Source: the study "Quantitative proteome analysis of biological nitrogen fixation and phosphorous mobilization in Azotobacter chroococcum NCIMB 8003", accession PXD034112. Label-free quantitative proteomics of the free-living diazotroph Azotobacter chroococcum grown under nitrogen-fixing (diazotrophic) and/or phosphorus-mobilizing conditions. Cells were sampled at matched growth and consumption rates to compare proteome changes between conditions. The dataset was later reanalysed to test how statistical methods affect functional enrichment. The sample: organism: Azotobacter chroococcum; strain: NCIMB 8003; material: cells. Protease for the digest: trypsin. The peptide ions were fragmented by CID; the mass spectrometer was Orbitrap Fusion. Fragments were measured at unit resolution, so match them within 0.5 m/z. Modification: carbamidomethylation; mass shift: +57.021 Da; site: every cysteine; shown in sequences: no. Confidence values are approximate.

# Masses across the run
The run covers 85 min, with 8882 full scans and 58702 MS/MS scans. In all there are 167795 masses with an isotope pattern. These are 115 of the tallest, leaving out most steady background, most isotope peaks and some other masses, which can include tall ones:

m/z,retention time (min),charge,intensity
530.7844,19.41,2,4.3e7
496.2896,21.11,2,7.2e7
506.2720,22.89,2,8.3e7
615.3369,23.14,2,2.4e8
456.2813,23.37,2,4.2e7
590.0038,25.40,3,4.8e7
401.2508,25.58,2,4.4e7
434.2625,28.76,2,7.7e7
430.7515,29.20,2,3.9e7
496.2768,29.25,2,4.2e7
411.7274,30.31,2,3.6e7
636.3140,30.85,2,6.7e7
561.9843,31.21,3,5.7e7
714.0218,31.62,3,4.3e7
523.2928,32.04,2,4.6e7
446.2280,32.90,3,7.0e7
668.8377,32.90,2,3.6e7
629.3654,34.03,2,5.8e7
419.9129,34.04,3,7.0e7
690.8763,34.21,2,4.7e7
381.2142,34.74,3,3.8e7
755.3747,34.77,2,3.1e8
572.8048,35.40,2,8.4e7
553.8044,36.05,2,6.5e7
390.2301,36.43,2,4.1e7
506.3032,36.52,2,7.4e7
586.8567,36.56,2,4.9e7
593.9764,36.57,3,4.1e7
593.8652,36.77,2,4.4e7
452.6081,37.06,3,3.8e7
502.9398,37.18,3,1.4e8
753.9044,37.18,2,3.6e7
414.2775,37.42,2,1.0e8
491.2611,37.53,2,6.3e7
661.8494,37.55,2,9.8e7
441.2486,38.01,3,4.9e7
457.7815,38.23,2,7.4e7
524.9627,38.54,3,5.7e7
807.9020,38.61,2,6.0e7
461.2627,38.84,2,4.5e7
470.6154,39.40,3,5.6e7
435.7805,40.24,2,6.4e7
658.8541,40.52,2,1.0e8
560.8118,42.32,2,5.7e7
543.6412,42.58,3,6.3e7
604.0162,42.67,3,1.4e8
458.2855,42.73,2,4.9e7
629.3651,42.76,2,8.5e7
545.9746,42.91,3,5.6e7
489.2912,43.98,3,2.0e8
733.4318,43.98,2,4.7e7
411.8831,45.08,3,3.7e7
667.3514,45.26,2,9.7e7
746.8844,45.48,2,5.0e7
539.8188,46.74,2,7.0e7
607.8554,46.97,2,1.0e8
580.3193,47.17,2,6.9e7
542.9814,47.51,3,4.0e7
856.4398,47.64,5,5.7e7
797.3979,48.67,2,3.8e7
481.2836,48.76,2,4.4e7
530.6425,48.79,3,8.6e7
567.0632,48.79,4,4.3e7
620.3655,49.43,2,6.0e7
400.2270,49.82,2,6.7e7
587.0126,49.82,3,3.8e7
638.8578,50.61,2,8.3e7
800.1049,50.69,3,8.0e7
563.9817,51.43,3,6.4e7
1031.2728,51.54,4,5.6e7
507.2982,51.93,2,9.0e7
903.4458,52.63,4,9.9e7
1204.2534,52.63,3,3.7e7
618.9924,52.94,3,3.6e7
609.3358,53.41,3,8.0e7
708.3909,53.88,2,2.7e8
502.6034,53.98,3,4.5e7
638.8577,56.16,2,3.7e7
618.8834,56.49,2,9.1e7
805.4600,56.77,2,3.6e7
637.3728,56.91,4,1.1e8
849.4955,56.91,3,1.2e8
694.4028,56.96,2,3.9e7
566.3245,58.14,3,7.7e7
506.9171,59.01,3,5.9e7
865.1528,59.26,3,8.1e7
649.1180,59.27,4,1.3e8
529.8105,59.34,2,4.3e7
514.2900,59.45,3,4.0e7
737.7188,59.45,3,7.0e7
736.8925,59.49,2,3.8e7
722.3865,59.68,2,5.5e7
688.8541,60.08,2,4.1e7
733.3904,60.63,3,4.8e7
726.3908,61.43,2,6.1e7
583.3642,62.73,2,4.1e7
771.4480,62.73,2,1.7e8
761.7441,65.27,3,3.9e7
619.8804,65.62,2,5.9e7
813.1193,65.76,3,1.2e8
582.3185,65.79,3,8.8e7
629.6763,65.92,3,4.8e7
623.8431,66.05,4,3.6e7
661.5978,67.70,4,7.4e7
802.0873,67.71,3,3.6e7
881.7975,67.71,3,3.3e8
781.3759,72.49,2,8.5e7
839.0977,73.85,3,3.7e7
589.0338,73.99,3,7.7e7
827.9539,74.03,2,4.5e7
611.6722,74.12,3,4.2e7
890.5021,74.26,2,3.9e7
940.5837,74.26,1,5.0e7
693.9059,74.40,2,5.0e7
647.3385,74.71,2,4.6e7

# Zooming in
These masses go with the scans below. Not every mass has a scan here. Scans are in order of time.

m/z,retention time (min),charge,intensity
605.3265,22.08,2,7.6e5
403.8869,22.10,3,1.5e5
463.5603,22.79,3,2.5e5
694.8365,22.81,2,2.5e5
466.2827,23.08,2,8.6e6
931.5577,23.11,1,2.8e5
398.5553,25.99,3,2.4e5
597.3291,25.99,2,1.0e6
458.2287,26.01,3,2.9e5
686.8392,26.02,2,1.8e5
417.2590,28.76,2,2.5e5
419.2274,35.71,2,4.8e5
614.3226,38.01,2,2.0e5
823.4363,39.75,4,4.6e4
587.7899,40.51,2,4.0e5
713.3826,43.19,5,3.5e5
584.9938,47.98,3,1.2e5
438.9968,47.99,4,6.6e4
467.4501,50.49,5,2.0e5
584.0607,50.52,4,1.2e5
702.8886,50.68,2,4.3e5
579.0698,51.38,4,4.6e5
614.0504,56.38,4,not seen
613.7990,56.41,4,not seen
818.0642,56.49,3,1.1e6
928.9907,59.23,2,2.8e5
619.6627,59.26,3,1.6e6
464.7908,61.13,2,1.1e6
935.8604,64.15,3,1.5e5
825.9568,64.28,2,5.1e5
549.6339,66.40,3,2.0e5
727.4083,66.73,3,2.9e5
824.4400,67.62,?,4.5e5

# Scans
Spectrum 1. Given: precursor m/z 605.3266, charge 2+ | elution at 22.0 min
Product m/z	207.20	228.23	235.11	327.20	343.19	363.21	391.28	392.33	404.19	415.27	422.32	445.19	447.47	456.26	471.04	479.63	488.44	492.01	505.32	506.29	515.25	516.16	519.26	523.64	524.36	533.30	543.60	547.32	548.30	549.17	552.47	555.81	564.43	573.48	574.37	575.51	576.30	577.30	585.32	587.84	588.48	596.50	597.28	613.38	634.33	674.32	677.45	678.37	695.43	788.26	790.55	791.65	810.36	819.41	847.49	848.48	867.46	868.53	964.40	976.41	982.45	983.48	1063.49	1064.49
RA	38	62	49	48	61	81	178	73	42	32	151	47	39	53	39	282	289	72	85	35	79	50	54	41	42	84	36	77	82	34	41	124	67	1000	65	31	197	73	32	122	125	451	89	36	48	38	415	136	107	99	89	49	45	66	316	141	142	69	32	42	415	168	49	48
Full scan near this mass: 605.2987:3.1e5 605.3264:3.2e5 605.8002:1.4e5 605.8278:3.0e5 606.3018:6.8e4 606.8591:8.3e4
Leading candidate: YAQGLTGKPM(ox)K
Probability correct: 0.99
Identified fragments:
y3: 391.28
y4: 519.26
y5: 576.30
y6: 677.45
y7: 790.55
y8: 847.49
y9++: 488.44
b2: 235.11
b3: 363.21
b5: 533.30
b6: 634.33
b8: 819.41
b10: 1063.49
b5-H2O: 515.25
b7-NH3: 674.32
a2: 207.20
a5: 505.32
prec-H2O++: 596.50
y5 M+1: 577.30
y6 M+1: 678.37
y7 M+1: 791.65
y8 M+1: 848.48

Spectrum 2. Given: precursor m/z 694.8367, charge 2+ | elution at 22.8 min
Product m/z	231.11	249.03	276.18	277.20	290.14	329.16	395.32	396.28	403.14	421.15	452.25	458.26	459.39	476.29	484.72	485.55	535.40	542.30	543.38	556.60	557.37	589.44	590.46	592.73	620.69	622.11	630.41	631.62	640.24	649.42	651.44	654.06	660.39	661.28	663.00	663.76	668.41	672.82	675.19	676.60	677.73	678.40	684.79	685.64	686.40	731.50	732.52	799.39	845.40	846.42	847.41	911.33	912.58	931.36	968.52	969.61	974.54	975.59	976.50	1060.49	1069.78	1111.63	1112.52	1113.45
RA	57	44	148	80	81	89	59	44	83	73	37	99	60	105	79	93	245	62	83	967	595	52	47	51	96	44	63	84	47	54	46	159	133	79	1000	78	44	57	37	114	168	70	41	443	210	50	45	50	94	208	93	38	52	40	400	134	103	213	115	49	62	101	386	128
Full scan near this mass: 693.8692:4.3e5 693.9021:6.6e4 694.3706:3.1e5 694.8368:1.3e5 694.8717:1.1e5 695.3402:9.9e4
Leading candidate: M(ox)GDTPGEKVEGPR
Probability correct: 0.99
Identified fragments:
y3: 329.16
y4: 458.26
y9: 968.52
y10: 1069.78
y10++: 535.40
b4: 421.15
b9: 931.36
b10: 1060.49
y6-NH3: 668.41
b4-H2O: 403.14
y9 M+1: 969.61

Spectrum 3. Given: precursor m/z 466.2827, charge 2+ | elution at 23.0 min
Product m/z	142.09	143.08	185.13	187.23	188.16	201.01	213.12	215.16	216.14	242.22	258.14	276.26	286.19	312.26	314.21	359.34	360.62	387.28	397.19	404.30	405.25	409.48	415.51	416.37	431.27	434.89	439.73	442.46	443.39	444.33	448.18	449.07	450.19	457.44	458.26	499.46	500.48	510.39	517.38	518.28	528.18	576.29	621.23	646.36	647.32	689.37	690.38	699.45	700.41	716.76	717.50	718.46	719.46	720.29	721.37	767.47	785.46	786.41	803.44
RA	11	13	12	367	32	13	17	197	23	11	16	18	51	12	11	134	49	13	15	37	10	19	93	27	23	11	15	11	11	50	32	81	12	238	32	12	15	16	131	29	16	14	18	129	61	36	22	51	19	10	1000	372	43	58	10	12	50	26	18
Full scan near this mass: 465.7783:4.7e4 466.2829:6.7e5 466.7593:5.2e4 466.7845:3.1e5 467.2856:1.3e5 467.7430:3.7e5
Leading candidate: TLAEIKEK
Probability correct: 0.99
Identified fragments:
y3: 404.30
y4: 517.38
y5: 646.36
y6: 717.50
y6++: 359.34
b2: 215.16
b3: 286.19
b7: 785.46
y6-H2O: 699.45
a2: 187.23
prec-H2O++: 457.44
y3 M+1: 405.25
y4 M+1: 518.28
y5 M+1: 647.32
y6 M+1: 718.46
b7 M+1: 786.41

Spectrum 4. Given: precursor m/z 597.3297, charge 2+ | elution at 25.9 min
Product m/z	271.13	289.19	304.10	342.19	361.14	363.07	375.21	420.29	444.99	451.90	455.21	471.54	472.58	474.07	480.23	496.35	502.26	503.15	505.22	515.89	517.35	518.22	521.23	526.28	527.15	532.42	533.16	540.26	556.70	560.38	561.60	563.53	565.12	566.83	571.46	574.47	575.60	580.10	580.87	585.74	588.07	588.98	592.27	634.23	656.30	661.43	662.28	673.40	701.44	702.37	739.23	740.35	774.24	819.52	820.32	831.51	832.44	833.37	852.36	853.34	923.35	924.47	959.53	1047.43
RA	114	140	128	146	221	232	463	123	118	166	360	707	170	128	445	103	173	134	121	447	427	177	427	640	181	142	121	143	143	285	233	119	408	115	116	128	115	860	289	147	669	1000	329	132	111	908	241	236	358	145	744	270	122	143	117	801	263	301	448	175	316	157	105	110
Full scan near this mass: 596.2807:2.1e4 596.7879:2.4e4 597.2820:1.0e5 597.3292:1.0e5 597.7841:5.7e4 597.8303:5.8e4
Compared with scan 1, the neutral mass is about 15.99 Da lighter. Recurring here: scan 1's b3, b5, b6 and b8. Moved by the same mass: that scan's b10 to 1047.43, y3 to 375.21, y5 to 560.38, y6 to 661.43, y8 to 831.51.
Leading candidate: YAQGLTGKPMK
Probability correct: 0.99
Identified fragments:
y3: 375.21
y5: 560.38
y6: 661.43
y8: 831.51
y9: 959.53
y9++: 480.23
y10++: 515.89
b3: 363.07
b4: 420.29
b5: 533.16
b6: 634.23
b8: 819.52
b10: 1047.43
b7-H2O: 673.40
prec-H2O++: 588.07
y6 M+1: 662.28
y8 M+1: 832.44

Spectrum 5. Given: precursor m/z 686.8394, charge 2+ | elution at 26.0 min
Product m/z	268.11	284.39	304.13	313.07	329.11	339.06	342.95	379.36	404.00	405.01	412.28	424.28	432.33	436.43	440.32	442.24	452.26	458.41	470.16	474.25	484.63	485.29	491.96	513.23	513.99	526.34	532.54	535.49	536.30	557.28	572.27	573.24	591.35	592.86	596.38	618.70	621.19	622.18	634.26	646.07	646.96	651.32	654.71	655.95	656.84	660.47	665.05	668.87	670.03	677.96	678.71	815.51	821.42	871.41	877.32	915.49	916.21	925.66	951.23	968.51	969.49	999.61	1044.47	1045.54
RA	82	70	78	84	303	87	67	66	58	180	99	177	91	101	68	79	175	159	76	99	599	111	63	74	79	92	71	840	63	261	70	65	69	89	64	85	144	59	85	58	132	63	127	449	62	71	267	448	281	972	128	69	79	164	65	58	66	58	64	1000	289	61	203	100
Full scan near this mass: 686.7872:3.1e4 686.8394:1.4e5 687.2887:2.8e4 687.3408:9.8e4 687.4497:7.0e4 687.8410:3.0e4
Compared with scan 2, this peptide measures about 15.99 Da lighter. Recurring here: that scan's y3, y9 and y10++. Moved by the same mass: that scan's b4 to 405.01, b9 to 915.49, b10 to 1044.47.
Leading candidate: MGDTPGEKVEGPR
Probability correct: 0.99
Identified fragments:
y3: 329.11
y5: 557.28
y8: 871.41
y8++: 436.43
y9: 968.51
y9++: 484.63
y10++: 535.49
y11++: 592.86
b3: 304.13
b4: 405.01
b9: 915.49
b10: 1044.47
a5: 474.25
b9++ or y4: 458.41
prec-H2O++: 677.96
y9 M+1: 969.49
b10 M+1: 1045.54

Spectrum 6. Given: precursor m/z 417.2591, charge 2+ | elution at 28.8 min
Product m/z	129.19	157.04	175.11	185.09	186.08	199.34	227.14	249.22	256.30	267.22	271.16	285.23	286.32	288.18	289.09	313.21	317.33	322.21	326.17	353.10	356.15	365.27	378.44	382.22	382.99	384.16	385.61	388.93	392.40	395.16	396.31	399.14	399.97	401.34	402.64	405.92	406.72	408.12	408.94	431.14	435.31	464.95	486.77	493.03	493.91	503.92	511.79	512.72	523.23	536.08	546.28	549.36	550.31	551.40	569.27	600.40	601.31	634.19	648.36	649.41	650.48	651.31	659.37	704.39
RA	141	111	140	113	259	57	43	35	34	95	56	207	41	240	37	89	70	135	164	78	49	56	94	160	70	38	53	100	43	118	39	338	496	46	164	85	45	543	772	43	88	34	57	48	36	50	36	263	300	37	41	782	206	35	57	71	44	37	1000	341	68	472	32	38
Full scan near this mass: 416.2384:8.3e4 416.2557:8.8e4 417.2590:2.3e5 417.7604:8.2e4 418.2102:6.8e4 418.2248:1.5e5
Leading candidate: GKVNLFR
Probability correct: 0.99
Identified fragments:
y1: 175.11
y2: 322.21
y3: 435.31
y4: 549.36
y5: 648.36
y6++: 388.93
b2: 186.08
b3: 285.23
b4: 399.14
b6: 659.37
y1-H2O: 157.04
b3-H2O: 267.22
b4-NH3: 382.22
prec-H2O++: 408.12
y4 M+1: 550.31
y5 M+1: 649.41

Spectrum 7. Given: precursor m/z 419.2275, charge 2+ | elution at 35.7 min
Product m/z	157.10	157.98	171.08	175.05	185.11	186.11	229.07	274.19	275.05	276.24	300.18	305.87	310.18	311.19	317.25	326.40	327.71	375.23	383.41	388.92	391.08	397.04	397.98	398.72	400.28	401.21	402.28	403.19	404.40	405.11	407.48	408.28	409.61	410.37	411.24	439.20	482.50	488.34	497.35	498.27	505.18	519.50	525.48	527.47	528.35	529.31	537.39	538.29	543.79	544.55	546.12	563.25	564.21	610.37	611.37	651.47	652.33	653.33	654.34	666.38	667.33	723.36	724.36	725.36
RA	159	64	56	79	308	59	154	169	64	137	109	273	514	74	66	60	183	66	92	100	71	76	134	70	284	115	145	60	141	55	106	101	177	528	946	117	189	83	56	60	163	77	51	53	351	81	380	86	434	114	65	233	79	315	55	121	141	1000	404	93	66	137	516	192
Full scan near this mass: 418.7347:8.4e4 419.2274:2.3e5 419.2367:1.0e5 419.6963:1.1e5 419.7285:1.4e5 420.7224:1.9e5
Leading candidate: IADIDYK
Probability correct: 0.50
Identified fragments:
y2: 310.18
y4: 538.29
y5: 653.33
y6: 724.36
b2: 185.11
b3: 300.18
b5: 528.35
a2: 157.10
prec-H2O++: 410.37
b5 M+1: 529.31
y5 M+1: 654.34
y6 M+1: 725.36

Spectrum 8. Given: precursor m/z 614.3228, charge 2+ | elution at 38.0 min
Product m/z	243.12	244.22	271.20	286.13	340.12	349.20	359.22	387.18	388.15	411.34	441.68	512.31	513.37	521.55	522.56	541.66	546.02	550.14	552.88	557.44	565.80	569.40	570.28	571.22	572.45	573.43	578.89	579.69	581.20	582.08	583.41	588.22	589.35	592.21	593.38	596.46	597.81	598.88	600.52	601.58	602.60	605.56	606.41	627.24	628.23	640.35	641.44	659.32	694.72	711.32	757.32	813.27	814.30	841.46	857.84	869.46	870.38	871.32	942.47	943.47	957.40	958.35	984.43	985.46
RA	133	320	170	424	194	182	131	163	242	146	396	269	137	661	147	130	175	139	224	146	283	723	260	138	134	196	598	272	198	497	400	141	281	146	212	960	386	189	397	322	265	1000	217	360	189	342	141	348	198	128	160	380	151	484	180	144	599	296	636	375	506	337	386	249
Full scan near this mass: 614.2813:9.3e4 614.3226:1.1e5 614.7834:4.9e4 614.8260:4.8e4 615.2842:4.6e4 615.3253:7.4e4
Leading candidate: DAVTSNAPIDPK
Probability correct: 0.99
Identified fragments:
y2: 244.22
y3: 359.22
y5: 569.40
y6: 640.35
y8: 841.46
y9: 942.47
y10++: 521.55
b3: 286.13
b4: 387.18
b6: 588.22
b7: 659.32
b9: 869.46
b10: 984.43
prec-H2O++: 605.56
y6 M+1: 641.44
y9 M+1: 943.47
b10 M+1: 985.46

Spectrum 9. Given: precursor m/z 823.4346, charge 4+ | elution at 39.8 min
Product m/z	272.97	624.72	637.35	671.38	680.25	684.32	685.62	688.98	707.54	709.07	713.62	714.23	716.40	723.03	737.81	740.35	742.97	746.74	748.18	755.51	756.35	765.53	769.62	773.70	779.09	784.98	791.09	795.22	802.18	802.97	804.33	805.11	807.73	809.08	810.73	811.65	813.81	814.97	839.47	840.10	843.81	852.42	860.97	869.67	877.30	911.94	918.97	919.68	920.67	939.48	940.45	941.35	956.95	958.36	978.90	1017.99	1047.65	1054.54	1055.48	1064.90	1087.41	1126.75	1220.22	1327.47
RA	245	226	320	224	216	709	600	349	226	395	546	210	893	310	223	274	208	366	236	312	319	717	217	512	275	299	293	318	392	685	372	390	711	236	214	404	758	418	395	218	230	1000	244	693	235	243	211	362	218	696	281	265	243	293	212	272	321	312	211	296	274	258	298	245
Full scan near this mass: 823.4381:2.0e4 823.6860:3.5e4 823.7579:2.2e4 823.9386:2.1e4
Leading candidate: LKDLAALKGHALM(ox)VHAGGDNHADSPAPLGGGGAR
Probability correct: 0.90
Identified fragments:
y8: 684.32
y9: 755.51
y10: 852.42
y11: 939.48
y12: 1054.54
y15++: 688.98
y21++: 956.95
y23++: 1087.41
y31+++: 978.90
b10: 1047.65
b16++: 843.81
b19++: 958.36
b21+++: 723.03
b23+++: 784.98
b24++: 1220.22
b7-H2O: 707.54
b22+++ or y16++: 746.74
b24+++ or y26+++: 813.81
y11 M+1: 940.45
y12 M+1: 1055.48

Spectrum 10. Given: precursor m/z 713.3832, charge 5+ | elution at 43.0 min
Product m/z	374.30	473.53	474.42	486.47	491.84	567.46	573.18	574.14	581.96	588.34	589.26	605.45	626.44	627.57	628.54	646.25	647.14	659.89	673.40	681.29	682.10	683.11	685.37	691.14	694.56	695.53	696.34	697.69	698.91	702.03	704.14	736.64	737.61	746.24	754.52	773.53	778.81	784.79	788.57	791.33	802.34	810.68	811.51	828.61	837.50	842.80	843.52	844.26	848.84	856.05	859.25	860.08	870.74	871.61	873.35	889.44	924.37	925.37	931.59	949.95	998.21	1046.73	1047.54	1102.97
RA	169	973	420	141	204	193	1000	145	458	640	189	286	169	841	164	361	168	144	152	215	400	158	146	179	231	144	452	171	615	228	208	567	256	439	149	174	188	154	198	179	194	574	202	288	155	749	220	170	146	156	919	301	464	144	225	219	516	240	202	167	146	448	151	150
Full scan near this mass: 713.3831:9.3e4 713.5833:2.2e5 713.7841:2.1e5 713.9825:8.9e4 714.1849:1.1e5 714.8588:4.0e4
Leading candidate: no reliable match

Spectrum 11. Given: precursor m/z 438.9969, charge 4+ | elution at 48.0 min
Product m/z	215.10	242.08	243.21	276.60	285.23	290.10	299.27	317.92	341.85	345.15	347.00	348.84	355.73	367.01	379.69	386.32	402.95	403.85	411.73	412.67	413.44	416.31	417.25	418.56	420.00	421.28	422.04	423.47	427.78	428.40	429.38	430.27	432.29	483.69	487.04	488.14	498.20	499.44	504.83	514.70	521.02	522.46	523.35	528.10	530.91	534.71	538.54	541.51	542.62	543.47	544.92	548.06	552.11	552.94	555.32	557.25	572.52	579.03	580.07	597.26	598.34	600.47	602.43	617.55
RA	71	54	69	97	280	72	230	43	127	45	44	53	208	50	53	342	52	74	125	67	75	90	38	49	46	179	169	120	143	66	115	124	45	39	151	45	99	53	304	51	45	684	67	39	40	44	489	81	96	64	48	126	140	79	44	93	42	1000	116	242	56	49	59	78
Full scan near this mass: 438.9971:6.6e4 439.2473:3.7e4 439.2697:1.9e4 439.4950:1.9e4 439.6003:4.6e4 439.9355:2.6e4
Leading candidate: IHCSVLAEDAIKAAVR
Probability correct: 0.99
Identified fragments:
y3: 345.15
y4: 416.31
y9++: 487.04
y10++: 522.46
y11++: 579.03
y11+++: 386.32
b4: 498.20
b5: 597.26
b5++: 299.27
b6++: 355.73
b5 M+1: 598.34

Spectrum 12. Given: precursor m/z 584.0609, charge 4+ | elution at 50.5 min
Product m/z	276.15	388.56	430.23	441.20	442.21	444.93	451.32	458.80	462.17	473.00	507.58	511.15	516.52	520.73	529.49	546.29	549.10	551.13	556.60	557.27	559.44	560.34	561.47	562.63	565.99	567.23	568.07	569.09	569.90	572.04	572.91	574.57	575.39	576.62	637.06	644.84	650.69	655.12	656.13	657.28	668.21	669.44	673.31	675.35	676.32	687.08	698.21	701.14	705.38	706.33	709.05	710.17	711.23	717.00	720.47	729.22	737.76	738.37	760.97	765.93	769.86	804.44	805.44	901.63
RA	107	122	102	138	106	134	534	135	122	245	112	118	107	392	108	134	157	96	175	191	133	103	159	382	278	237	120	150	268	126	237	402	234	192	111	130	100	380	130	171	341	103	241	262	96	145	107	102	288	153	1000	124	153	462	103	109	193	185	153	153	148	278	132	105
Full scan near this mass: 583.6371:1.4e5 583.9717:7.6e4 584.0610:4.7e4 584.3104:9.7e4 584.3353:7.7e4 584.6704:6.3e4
Leading candidate: ANRVTDFIAGHLHPEYLHSR
Probability correct: 0.99
Identified fragments:
y5: 675.35
y7: 901.63
y7++: 451.32
y10++: 644.84
y11++: 673.31
y12++: 709.05
b4: 441.20
b6 or y5-H2O: 657.28
b13++ or y18+++: 717.00
y6 or b7: 804.44
y5 M+1: 676.32

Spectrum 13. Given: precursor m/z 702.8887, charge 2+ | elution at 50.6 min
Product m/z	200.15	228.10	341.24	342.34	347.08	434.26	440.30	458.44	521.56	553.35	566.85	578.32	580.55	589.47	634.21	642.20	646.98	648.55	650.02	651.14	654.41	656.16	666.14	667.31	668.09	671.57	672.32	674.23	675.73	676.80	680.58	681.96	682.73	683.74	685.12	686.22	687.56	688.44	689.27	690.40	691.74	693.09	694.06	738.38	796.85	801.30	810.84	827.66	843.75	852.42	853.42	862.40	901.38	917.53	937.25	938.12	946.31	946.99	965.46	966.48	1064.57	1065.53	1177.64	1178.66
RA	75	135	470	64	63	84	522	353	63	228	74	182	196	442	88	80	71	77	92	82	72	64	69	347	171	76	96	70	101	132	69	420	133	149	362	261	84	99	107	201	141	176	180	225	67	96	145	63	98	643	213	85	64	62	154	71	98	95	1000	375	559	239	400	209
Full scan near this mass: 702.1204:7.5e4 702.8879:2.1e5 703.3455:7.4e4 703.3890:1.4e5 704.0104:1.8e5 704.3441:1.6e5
Leading candidate: NILVINCGSSSIK
Probability correct: 0.90
Runners-up: NILVLNCGSSSLK (0.10)
The I/L forms fit the peaks equally well.
Identified fragments under the best match:
y4: 434.26
y6: 578.32
y7: 738.38
y8: 852.42
y9: 965.46
y10: 1064.57
y11: 1177.64
y11++: 589.47
b2: 228.10
b3: 341.24
b4: 440.30
b5: 553.35
b6: 667.31
a2: 200.15
prec-H2O++: 694.06
y8 M+1: 853.42
y9 M+1: 966.48
y10 M+1: 1065.53
y11 M+1: 1178.66

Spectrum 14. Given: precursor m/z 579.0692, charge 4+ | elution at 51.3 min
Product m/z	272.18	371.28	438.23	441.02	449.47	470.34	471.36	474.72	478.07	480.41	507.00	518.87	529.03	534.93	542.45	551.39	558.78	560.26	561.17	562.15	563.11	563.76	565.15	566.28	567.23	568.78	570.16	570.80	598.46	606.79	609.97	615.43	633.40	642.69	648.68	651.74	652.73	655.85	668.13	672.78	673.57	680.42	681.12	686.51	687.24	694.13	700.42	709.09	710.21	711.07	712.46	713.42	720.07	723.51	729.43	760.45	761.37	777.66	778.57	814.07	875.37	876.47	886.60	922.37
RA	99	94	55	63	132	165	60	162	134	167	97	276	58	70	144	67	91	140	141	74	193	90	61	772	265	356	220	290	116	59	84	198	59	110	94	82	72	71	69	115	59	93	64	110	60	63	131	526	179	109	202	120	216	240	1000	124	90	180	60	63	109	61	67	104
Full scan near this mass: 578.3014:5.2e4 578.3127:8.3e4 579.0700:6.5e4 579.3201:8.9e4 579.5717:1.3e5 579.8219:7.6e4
Leading candidate: KGATLAFAHGFSIHYNQVVPR
Probability correct: 0.99
Identified fragments:
y2: 272.18
y3: 371.28
y4: 470.34
y5: 598.46
y6: 712.46
y7: 875.37
y7++: 438.23
y8++: 507.00
y10++: 606.79
y11++: 680.42
y12++: 709.09
y13++: 777.66
y13+++: 518.87
y15++: 886.60
y20+++: 729.43
b8: 760.45
b9++: 449.47
b10++: 478.07
b11++: 551.39
b13++: 651.74
b14++: 720.07
y16++ or b17++: 922.37
y6 M+1: 713.42
y7 M+1: 876.47

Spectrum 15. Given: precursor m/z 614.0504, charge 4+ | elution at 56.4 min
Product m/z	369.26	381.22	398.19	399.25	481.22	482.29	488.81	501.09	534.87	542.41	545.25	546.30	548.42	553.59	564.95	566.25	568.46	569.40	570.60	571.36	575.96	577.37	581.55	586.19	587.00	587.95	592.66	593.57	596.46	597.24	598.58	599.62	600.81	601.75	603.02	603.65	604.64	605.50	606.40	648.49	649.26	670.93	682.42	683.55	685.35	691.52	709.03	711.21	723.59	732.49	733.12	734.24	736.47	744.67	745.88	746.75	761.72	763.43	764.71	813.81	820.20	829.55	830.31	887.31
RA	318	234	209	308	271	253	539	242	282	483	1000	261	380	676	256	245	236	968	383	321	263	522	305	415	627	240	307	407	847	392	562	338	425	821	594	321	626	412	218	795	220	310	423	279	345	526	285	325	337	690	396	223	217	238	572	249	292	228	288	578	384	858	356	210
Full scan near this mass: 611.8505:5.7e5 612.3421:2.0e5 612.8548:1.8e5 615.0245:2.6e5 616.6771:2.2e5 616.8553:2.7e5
Leading candidate: CGYEWVGHPGVDNGELLSLHGR picked at isotope +1
Probability correct: 0.99
Identified fragments:
y3: 369.26
y5: 569.40
y6: 682.42
y14++: 732.49
b3: 381.22
b13++: 736.47
b14++ or y21+++: 764.71
y16++ or b15++: 829.55
y5 M+1: 570.60

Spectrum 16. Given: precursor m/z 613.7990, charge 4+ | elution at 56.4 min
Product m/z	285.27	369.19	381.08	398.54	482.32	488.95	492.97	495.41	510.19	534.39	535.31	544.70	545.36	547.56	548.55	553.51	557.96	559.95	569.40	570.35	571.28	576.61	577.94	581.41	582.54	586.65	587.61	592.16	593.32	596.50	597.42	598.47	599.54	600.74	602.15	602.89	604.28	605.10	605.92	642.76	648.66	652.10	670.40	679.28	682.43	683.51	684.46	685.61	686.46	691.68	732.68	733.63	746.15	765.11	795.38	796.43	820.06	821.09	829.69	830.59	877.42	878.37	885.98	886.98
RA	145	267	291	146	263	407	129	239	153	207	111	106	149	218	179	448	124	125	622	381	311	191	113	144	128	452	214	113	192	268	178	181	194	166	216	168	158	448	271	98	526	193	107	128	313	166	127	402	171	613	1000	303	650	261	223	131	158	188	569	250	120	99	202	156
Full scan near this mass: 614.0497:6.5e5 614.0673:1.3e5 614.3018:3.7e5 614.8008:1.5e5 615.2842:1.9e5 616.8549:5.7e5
Leading candidate: CGYEWVGHPGVDNGELLSLHGR
Probability correct: 0.99
Identified fragments:
y3: 369.19
y4: 482.32
y5: 569.40
y6: 682.43
y14++: 732.68
y14+++: 488.95
y16+++: 553.51
y17+++: 586.65
y18+++: 648.66
y19+++: 691.68
b3: 381.08
b4: 510.19
b6: 795.38
b8++: 495.41
b16++: 885.98
b14++ or y21+++: 765.11
y16++ or b15++: 829.69
y6 M+1: 683.51
b6 M+1: 796.43

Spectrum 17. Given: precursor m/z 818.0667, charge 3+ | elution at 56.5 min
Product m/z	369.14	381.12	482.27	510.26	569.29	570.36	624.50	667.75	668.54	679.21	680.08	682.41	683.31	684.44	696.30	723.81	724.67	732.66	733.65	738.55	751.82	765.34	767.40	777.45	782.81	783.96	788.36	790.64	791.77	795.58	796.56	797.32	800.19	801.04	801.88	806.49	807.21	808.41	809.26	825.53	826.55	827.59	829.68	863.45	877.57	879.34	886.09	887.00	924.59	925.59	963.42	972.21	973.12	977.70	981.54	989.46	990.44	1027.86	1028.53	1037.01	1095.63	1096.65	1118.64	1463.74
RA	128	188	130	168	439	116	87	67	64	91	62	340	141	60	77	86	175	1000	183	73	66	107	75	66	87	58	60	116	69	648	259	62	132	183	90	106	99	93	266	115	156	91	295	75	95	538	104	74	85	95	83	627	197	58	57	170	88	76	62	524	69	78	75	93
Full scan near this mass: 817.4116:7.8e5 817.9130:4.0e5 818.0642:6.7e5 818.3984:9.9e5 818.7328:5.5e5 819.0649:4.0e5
Same neutral mass as scan 16, in a different charge state and at about the same time. The peaks in common include that scan's b3, b4, b16++, y3, y4, y5, y6 and y14++.
Leading candidate: CGYEWVGHPGVDNGELLSLHGR
Probability correct: 0.99
Identified fragments:
y3: 369.14
y4: 482.27
y5: 569.29
y6: 682.41
y7: 795.58
y8: 924.59
y9: 981.54
y10: 1095.63
y14: 1463.74
y14++: 732.66
y15++: 801.04
y17++: 879.34
y18++: 972.21
y19++: 1037.01
b3: 381.12
b4: 510.26
b5: 696.30
b8: 989.46
b12++: 679.21
b16++: 886.09
a6: 767.40
y16++ or b15++: 829.68
y5 M+1: 570.36
y6 M+1: 683.31
y7 M+1: 796.56
b8 M+1: 990.44

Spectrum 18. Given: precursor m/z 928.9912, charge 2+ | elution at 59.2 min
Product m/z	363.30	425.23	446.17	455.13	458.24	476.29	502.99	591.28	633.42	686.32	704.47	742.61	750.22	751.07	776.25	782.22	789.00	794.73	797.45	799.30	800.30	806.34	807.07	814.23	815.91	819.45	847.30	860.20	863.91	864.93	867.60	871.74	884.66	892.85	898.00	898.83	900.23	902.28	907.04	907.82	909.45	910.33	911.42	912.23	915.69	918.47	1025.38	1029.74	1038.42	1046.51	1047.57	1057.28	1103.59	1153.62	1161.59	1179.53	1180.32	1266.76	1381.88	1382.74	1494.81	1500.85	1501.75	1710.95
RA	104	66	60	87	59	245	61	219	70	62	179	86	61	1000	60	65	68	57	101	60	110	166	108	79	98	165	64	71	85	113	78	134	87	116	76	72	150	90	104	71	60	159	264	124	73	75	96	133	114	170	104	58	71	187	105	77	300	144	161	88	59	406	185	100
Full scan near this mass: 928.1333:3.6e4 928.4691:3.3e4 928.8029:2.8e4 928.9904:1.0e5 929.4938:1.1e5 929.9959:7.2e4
Leading candidate: AGVEPELDKVDIDLTDK
Probability correct: 0.99
Identified fragments:
y3: 363.30
y4: 476.29
y5: 591.28
y6: 704.47
y7: 819.45
y8: 918.47
y9: 1046.51
y10: 1161.59
y13: 1500.85
y13++: 751.07
y14++: 815.91
y15++: 864.93
b10: 1038.42
b11: 1153.62
b12: 1266.76
b13: 1381.88
b14: 1494.81
b16: 1710.95
y4-H2O: 458.24
y6-H2O: 686.32
y16-H2O++: 884.66
y9 M+1: 1047.57
b13 M+1: 1382.74
y13 M+1: 1501.75

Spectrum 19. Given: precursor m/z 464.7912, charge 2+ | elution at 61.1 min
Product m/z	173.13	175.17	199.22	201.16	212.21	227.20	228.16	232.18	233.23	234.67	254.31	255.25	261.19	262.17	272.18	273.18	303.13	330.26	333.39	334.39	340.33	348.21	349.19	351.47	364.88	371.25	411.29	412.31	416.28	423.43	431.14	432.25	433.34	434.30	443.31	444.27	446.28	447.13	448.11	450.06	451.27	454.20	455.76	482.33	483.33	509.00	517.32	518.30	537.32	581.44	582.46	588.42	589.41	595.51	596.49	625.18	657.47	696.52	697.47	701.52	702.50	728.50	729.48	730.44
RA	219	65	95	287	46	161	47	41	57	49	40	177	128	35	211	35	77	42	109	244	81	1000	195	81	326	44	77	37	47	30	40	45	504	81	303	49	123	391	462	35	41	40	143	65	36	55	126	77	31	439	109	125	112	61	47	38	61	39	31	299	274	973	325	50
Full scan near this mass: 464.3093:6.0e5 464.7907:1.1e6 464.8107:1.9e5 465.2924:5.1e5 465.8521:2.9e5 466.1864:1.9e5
Leading candidate: SLFLPVPR
Probability correct: 0.95
Identified fragments:
y1: 175.17
y2: 272.18
y3: 371.25
y4++: 234.67
y5: 581.44
y6: 728.50
y6++: 364.88
b2: 201.16
b3: 348.21
b6: 657.47
y2-NH3: 255.25
y4-NH3: 451.27
b3-H2O: 330.26
b4-H2O: 443.31
a2: 173.13
prec-H2O++: 455.76
b4-H2O M+1: 444.27
y5 M+1: 582.46
y6 M+1: 729.48

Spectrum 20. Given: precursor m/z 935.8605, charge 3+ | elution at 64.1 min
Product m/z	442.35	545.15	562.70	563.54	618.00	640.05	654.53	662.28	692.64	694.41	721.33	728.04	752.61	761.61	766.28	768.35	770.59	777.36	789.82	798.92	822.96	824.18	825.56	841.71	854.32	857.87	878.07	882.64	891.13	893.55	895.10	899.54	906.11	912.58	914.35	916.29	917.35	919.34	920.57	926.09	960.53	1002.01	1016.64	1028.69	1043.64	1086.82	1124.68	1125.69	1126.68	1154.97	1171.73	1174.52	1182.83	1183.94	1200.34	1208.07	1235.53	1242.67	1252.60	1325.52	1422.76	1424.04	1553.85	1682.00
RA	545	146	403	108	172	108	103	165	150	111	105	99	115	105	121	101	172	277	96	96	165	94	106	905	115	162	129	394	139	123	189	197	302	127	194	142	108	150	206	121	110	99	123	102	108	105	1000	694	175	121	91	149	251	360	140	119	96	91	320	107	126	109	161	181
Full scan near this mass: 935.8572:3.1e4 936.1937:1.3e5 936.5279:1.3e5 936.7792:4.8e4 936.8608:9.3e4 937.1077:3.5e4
Leading candidate: YLKEQNPAVQIVGLQPQEGSAIPGIR
Probability correct: 0.90
Identified fragments:
y4: 442.35
y8: 770.59
y9: 899.54
y11: 1124.68
y12: 1252.60
y14: 1422.76
y15++: 761.61
b5: 662.28
b9: 1043.64
b10: 1171.73
b12++: 692.64
b14: 1553.85
b14++: 777.36
b15: 1682.00
b15++: 841.71
b22++: 1182.83
y11 M+1: 1125.69

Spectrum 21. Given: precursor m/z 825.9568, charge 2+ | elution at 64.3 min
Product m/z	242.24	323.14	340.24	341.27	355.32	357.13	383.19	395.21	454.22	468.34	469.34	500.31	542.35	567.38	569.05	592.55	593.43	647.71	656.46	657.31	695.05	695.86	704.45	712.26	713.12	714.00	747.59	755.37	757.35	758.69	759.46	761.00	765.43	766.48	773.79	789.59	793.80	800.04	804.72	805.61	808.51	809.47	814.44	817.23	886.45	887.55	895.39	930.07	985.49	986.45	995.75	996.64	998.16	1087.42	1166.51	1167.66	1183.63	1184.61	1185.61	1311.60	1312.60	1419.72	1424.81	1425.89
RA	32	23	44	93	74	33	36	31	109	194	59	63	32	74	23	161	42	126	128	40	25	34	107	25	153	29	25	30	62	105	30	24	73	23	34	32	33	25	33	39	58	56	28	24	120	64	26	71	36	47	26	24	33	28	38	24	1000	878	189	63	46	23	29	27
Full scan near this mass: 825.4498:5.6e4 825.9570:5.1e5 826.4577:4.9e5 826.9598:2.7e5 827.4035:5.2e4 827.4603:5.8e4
Leading candidate: LILQPTVETNFYGR
Probability correct: 0.99
Identified fragments:
y3: 395.21
y4: 542.35
y6: 757.35
y7: 886.45
y8: 985.49
y10: 1183.63
y10++: 592.55
y11: 1311.60
y12: 1424.81
y12++: 713.12
b3: 340.24
b4: 468.34
b7: 765.43
b12: 1419.72
y10-NH3: 1166.51
b7-H2O: 747.59
y5 or y11++: 656.46
b4 M+1: 469.34
b7 M+1: 766.48
y7 M+1: 887.55
y10-NH3 M+1: 1167.66
y10 M+1: 1184.61
y11 M+1: 1312.60
y12 M+1: 1425.89

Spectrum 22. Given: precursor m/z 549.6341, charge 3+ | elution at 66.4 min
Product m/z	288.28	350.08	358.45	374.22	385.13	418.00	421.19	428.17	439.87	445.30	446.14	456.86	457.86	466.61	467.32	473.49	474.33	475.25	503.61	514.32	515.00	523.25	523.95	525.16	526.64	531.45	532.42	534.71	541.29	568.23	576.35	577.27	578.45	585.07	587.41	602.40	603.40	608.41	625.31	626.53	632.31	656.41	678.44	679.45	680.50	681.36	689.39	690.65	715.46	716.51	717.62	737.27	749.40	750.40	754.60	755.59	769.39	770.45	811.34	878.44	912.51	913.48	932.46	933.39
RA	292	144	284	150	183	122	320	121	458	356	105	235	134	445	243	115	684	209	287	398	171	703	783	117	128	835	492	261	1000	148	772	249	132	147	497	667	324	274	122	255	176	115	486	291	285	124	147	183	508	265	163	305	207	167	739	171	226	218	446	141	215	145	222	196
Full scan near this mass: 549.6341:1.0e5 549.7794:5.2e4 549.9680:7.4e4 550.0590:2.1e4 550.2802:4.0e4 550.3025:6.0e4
Leading candidate: unknown

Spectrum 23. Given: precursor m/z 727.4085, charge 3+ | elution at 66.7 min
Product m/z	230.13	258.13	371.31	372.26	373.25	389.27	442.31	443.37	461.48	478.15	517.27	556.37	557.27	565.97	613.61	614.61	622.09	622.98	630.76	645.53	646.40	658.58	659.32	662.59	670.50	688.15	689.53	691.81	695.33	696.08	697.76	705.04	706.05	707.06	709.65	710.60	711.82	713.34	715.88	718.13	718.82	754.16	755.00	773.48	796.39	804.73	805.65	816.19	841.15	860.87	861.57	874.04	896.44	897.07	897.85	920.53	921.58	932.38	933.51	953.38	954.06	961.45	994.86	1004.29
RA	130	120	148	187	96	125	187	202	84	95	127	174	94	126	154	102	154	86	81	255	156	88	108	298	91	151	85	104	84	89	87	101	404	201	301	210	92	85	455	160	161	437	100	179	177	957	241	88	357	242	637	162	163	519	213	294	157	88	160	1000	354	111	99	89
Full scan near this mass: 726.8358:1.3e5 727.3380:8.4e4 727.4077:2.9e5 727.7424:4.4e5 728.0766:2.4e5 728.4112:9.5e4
Leading candidate: QFLALTSERTLFQQTLQR
Probability correct: 0.99
Identified fragments:
y4: 517.27
y5: 645.53
y6: 773.48
y7: 920.53
y12++: 754.16
y13++: 804.73
y15++: 896.44
y16++: 953.38
b3: 389.27
b2-H2O: 258.13
b3-H2O: 371.31
b4-H2O: 442.31
b5-NH3: 556.37
y7 M+1: 921.58

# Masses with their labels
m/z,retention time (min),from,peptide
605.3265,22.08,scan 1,YAQGLTGKPM(ox)K
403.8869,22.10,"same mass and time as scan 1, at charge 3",YAQGLTGKPM(ox)K
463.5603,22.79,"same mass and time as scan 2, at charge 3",M(ox)GDTPGEKVEGPR
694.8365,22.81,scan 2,M(ox)GDTPGEKVEGPR
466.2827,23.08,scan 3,TLAEIKEK
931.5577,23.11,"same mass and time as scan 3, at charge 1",TLAEIKEK
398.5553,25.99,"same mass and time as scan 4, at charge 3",YAQGLTGKPMK
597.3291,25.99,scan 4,YAQGLTGKPMK
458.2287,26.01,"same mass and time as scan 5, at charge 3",MGDTPGEKVEGPR
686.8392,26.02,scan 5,MGDTPGEKVEGPR
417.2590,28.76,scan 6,GKVNLFR
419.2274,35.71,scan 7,IADIDYK (uncertain)
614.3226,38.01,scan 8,DAVTSNAPIDPK
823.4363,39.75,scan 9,LKDLAALKGHALM(ox)VHAGGDNHADSPAPLGGGGAR
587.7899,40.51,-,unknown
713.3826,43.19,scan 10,unknown
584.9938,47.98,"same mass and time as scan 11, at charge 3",IHCSVLAEDAIKAAVR
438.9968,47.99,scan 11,IHCSVLAEDAIKAAVR
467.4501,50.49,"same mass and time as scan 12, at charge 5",ANRVTDFIAGHLHPEYLHSR
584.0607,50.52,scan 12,ANRVTDFIAGHLHPEYLHSR
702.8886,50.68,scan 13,NILVINCGSSSIK
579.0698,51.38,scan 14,KGATLAFAHGFSIHYNQVVPR
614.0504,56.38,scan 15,CGYEWVGHPGVDNGELLSLHGR picked at isotope +1
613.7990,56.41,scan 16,CGYEWVGHPGVDNGELLSLHGR
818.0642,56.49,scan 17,CGYEWVGHPGVDNGELLSLHGR
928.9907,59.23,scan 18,AGVEPELDKVDIDLTDK
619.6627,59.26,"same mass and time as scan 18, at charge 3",AGVEPELDKVDIDLTDK
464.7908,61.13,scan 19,SLFLPVPR
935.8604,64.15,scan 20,YLKEQNPAVQIVGLQPQEGSAIPGIR
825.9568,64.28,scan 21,LILQPTVETNFYGR
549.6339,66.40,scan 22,unknown
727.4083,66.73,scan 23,QFLALTSERTLFQQTLQR
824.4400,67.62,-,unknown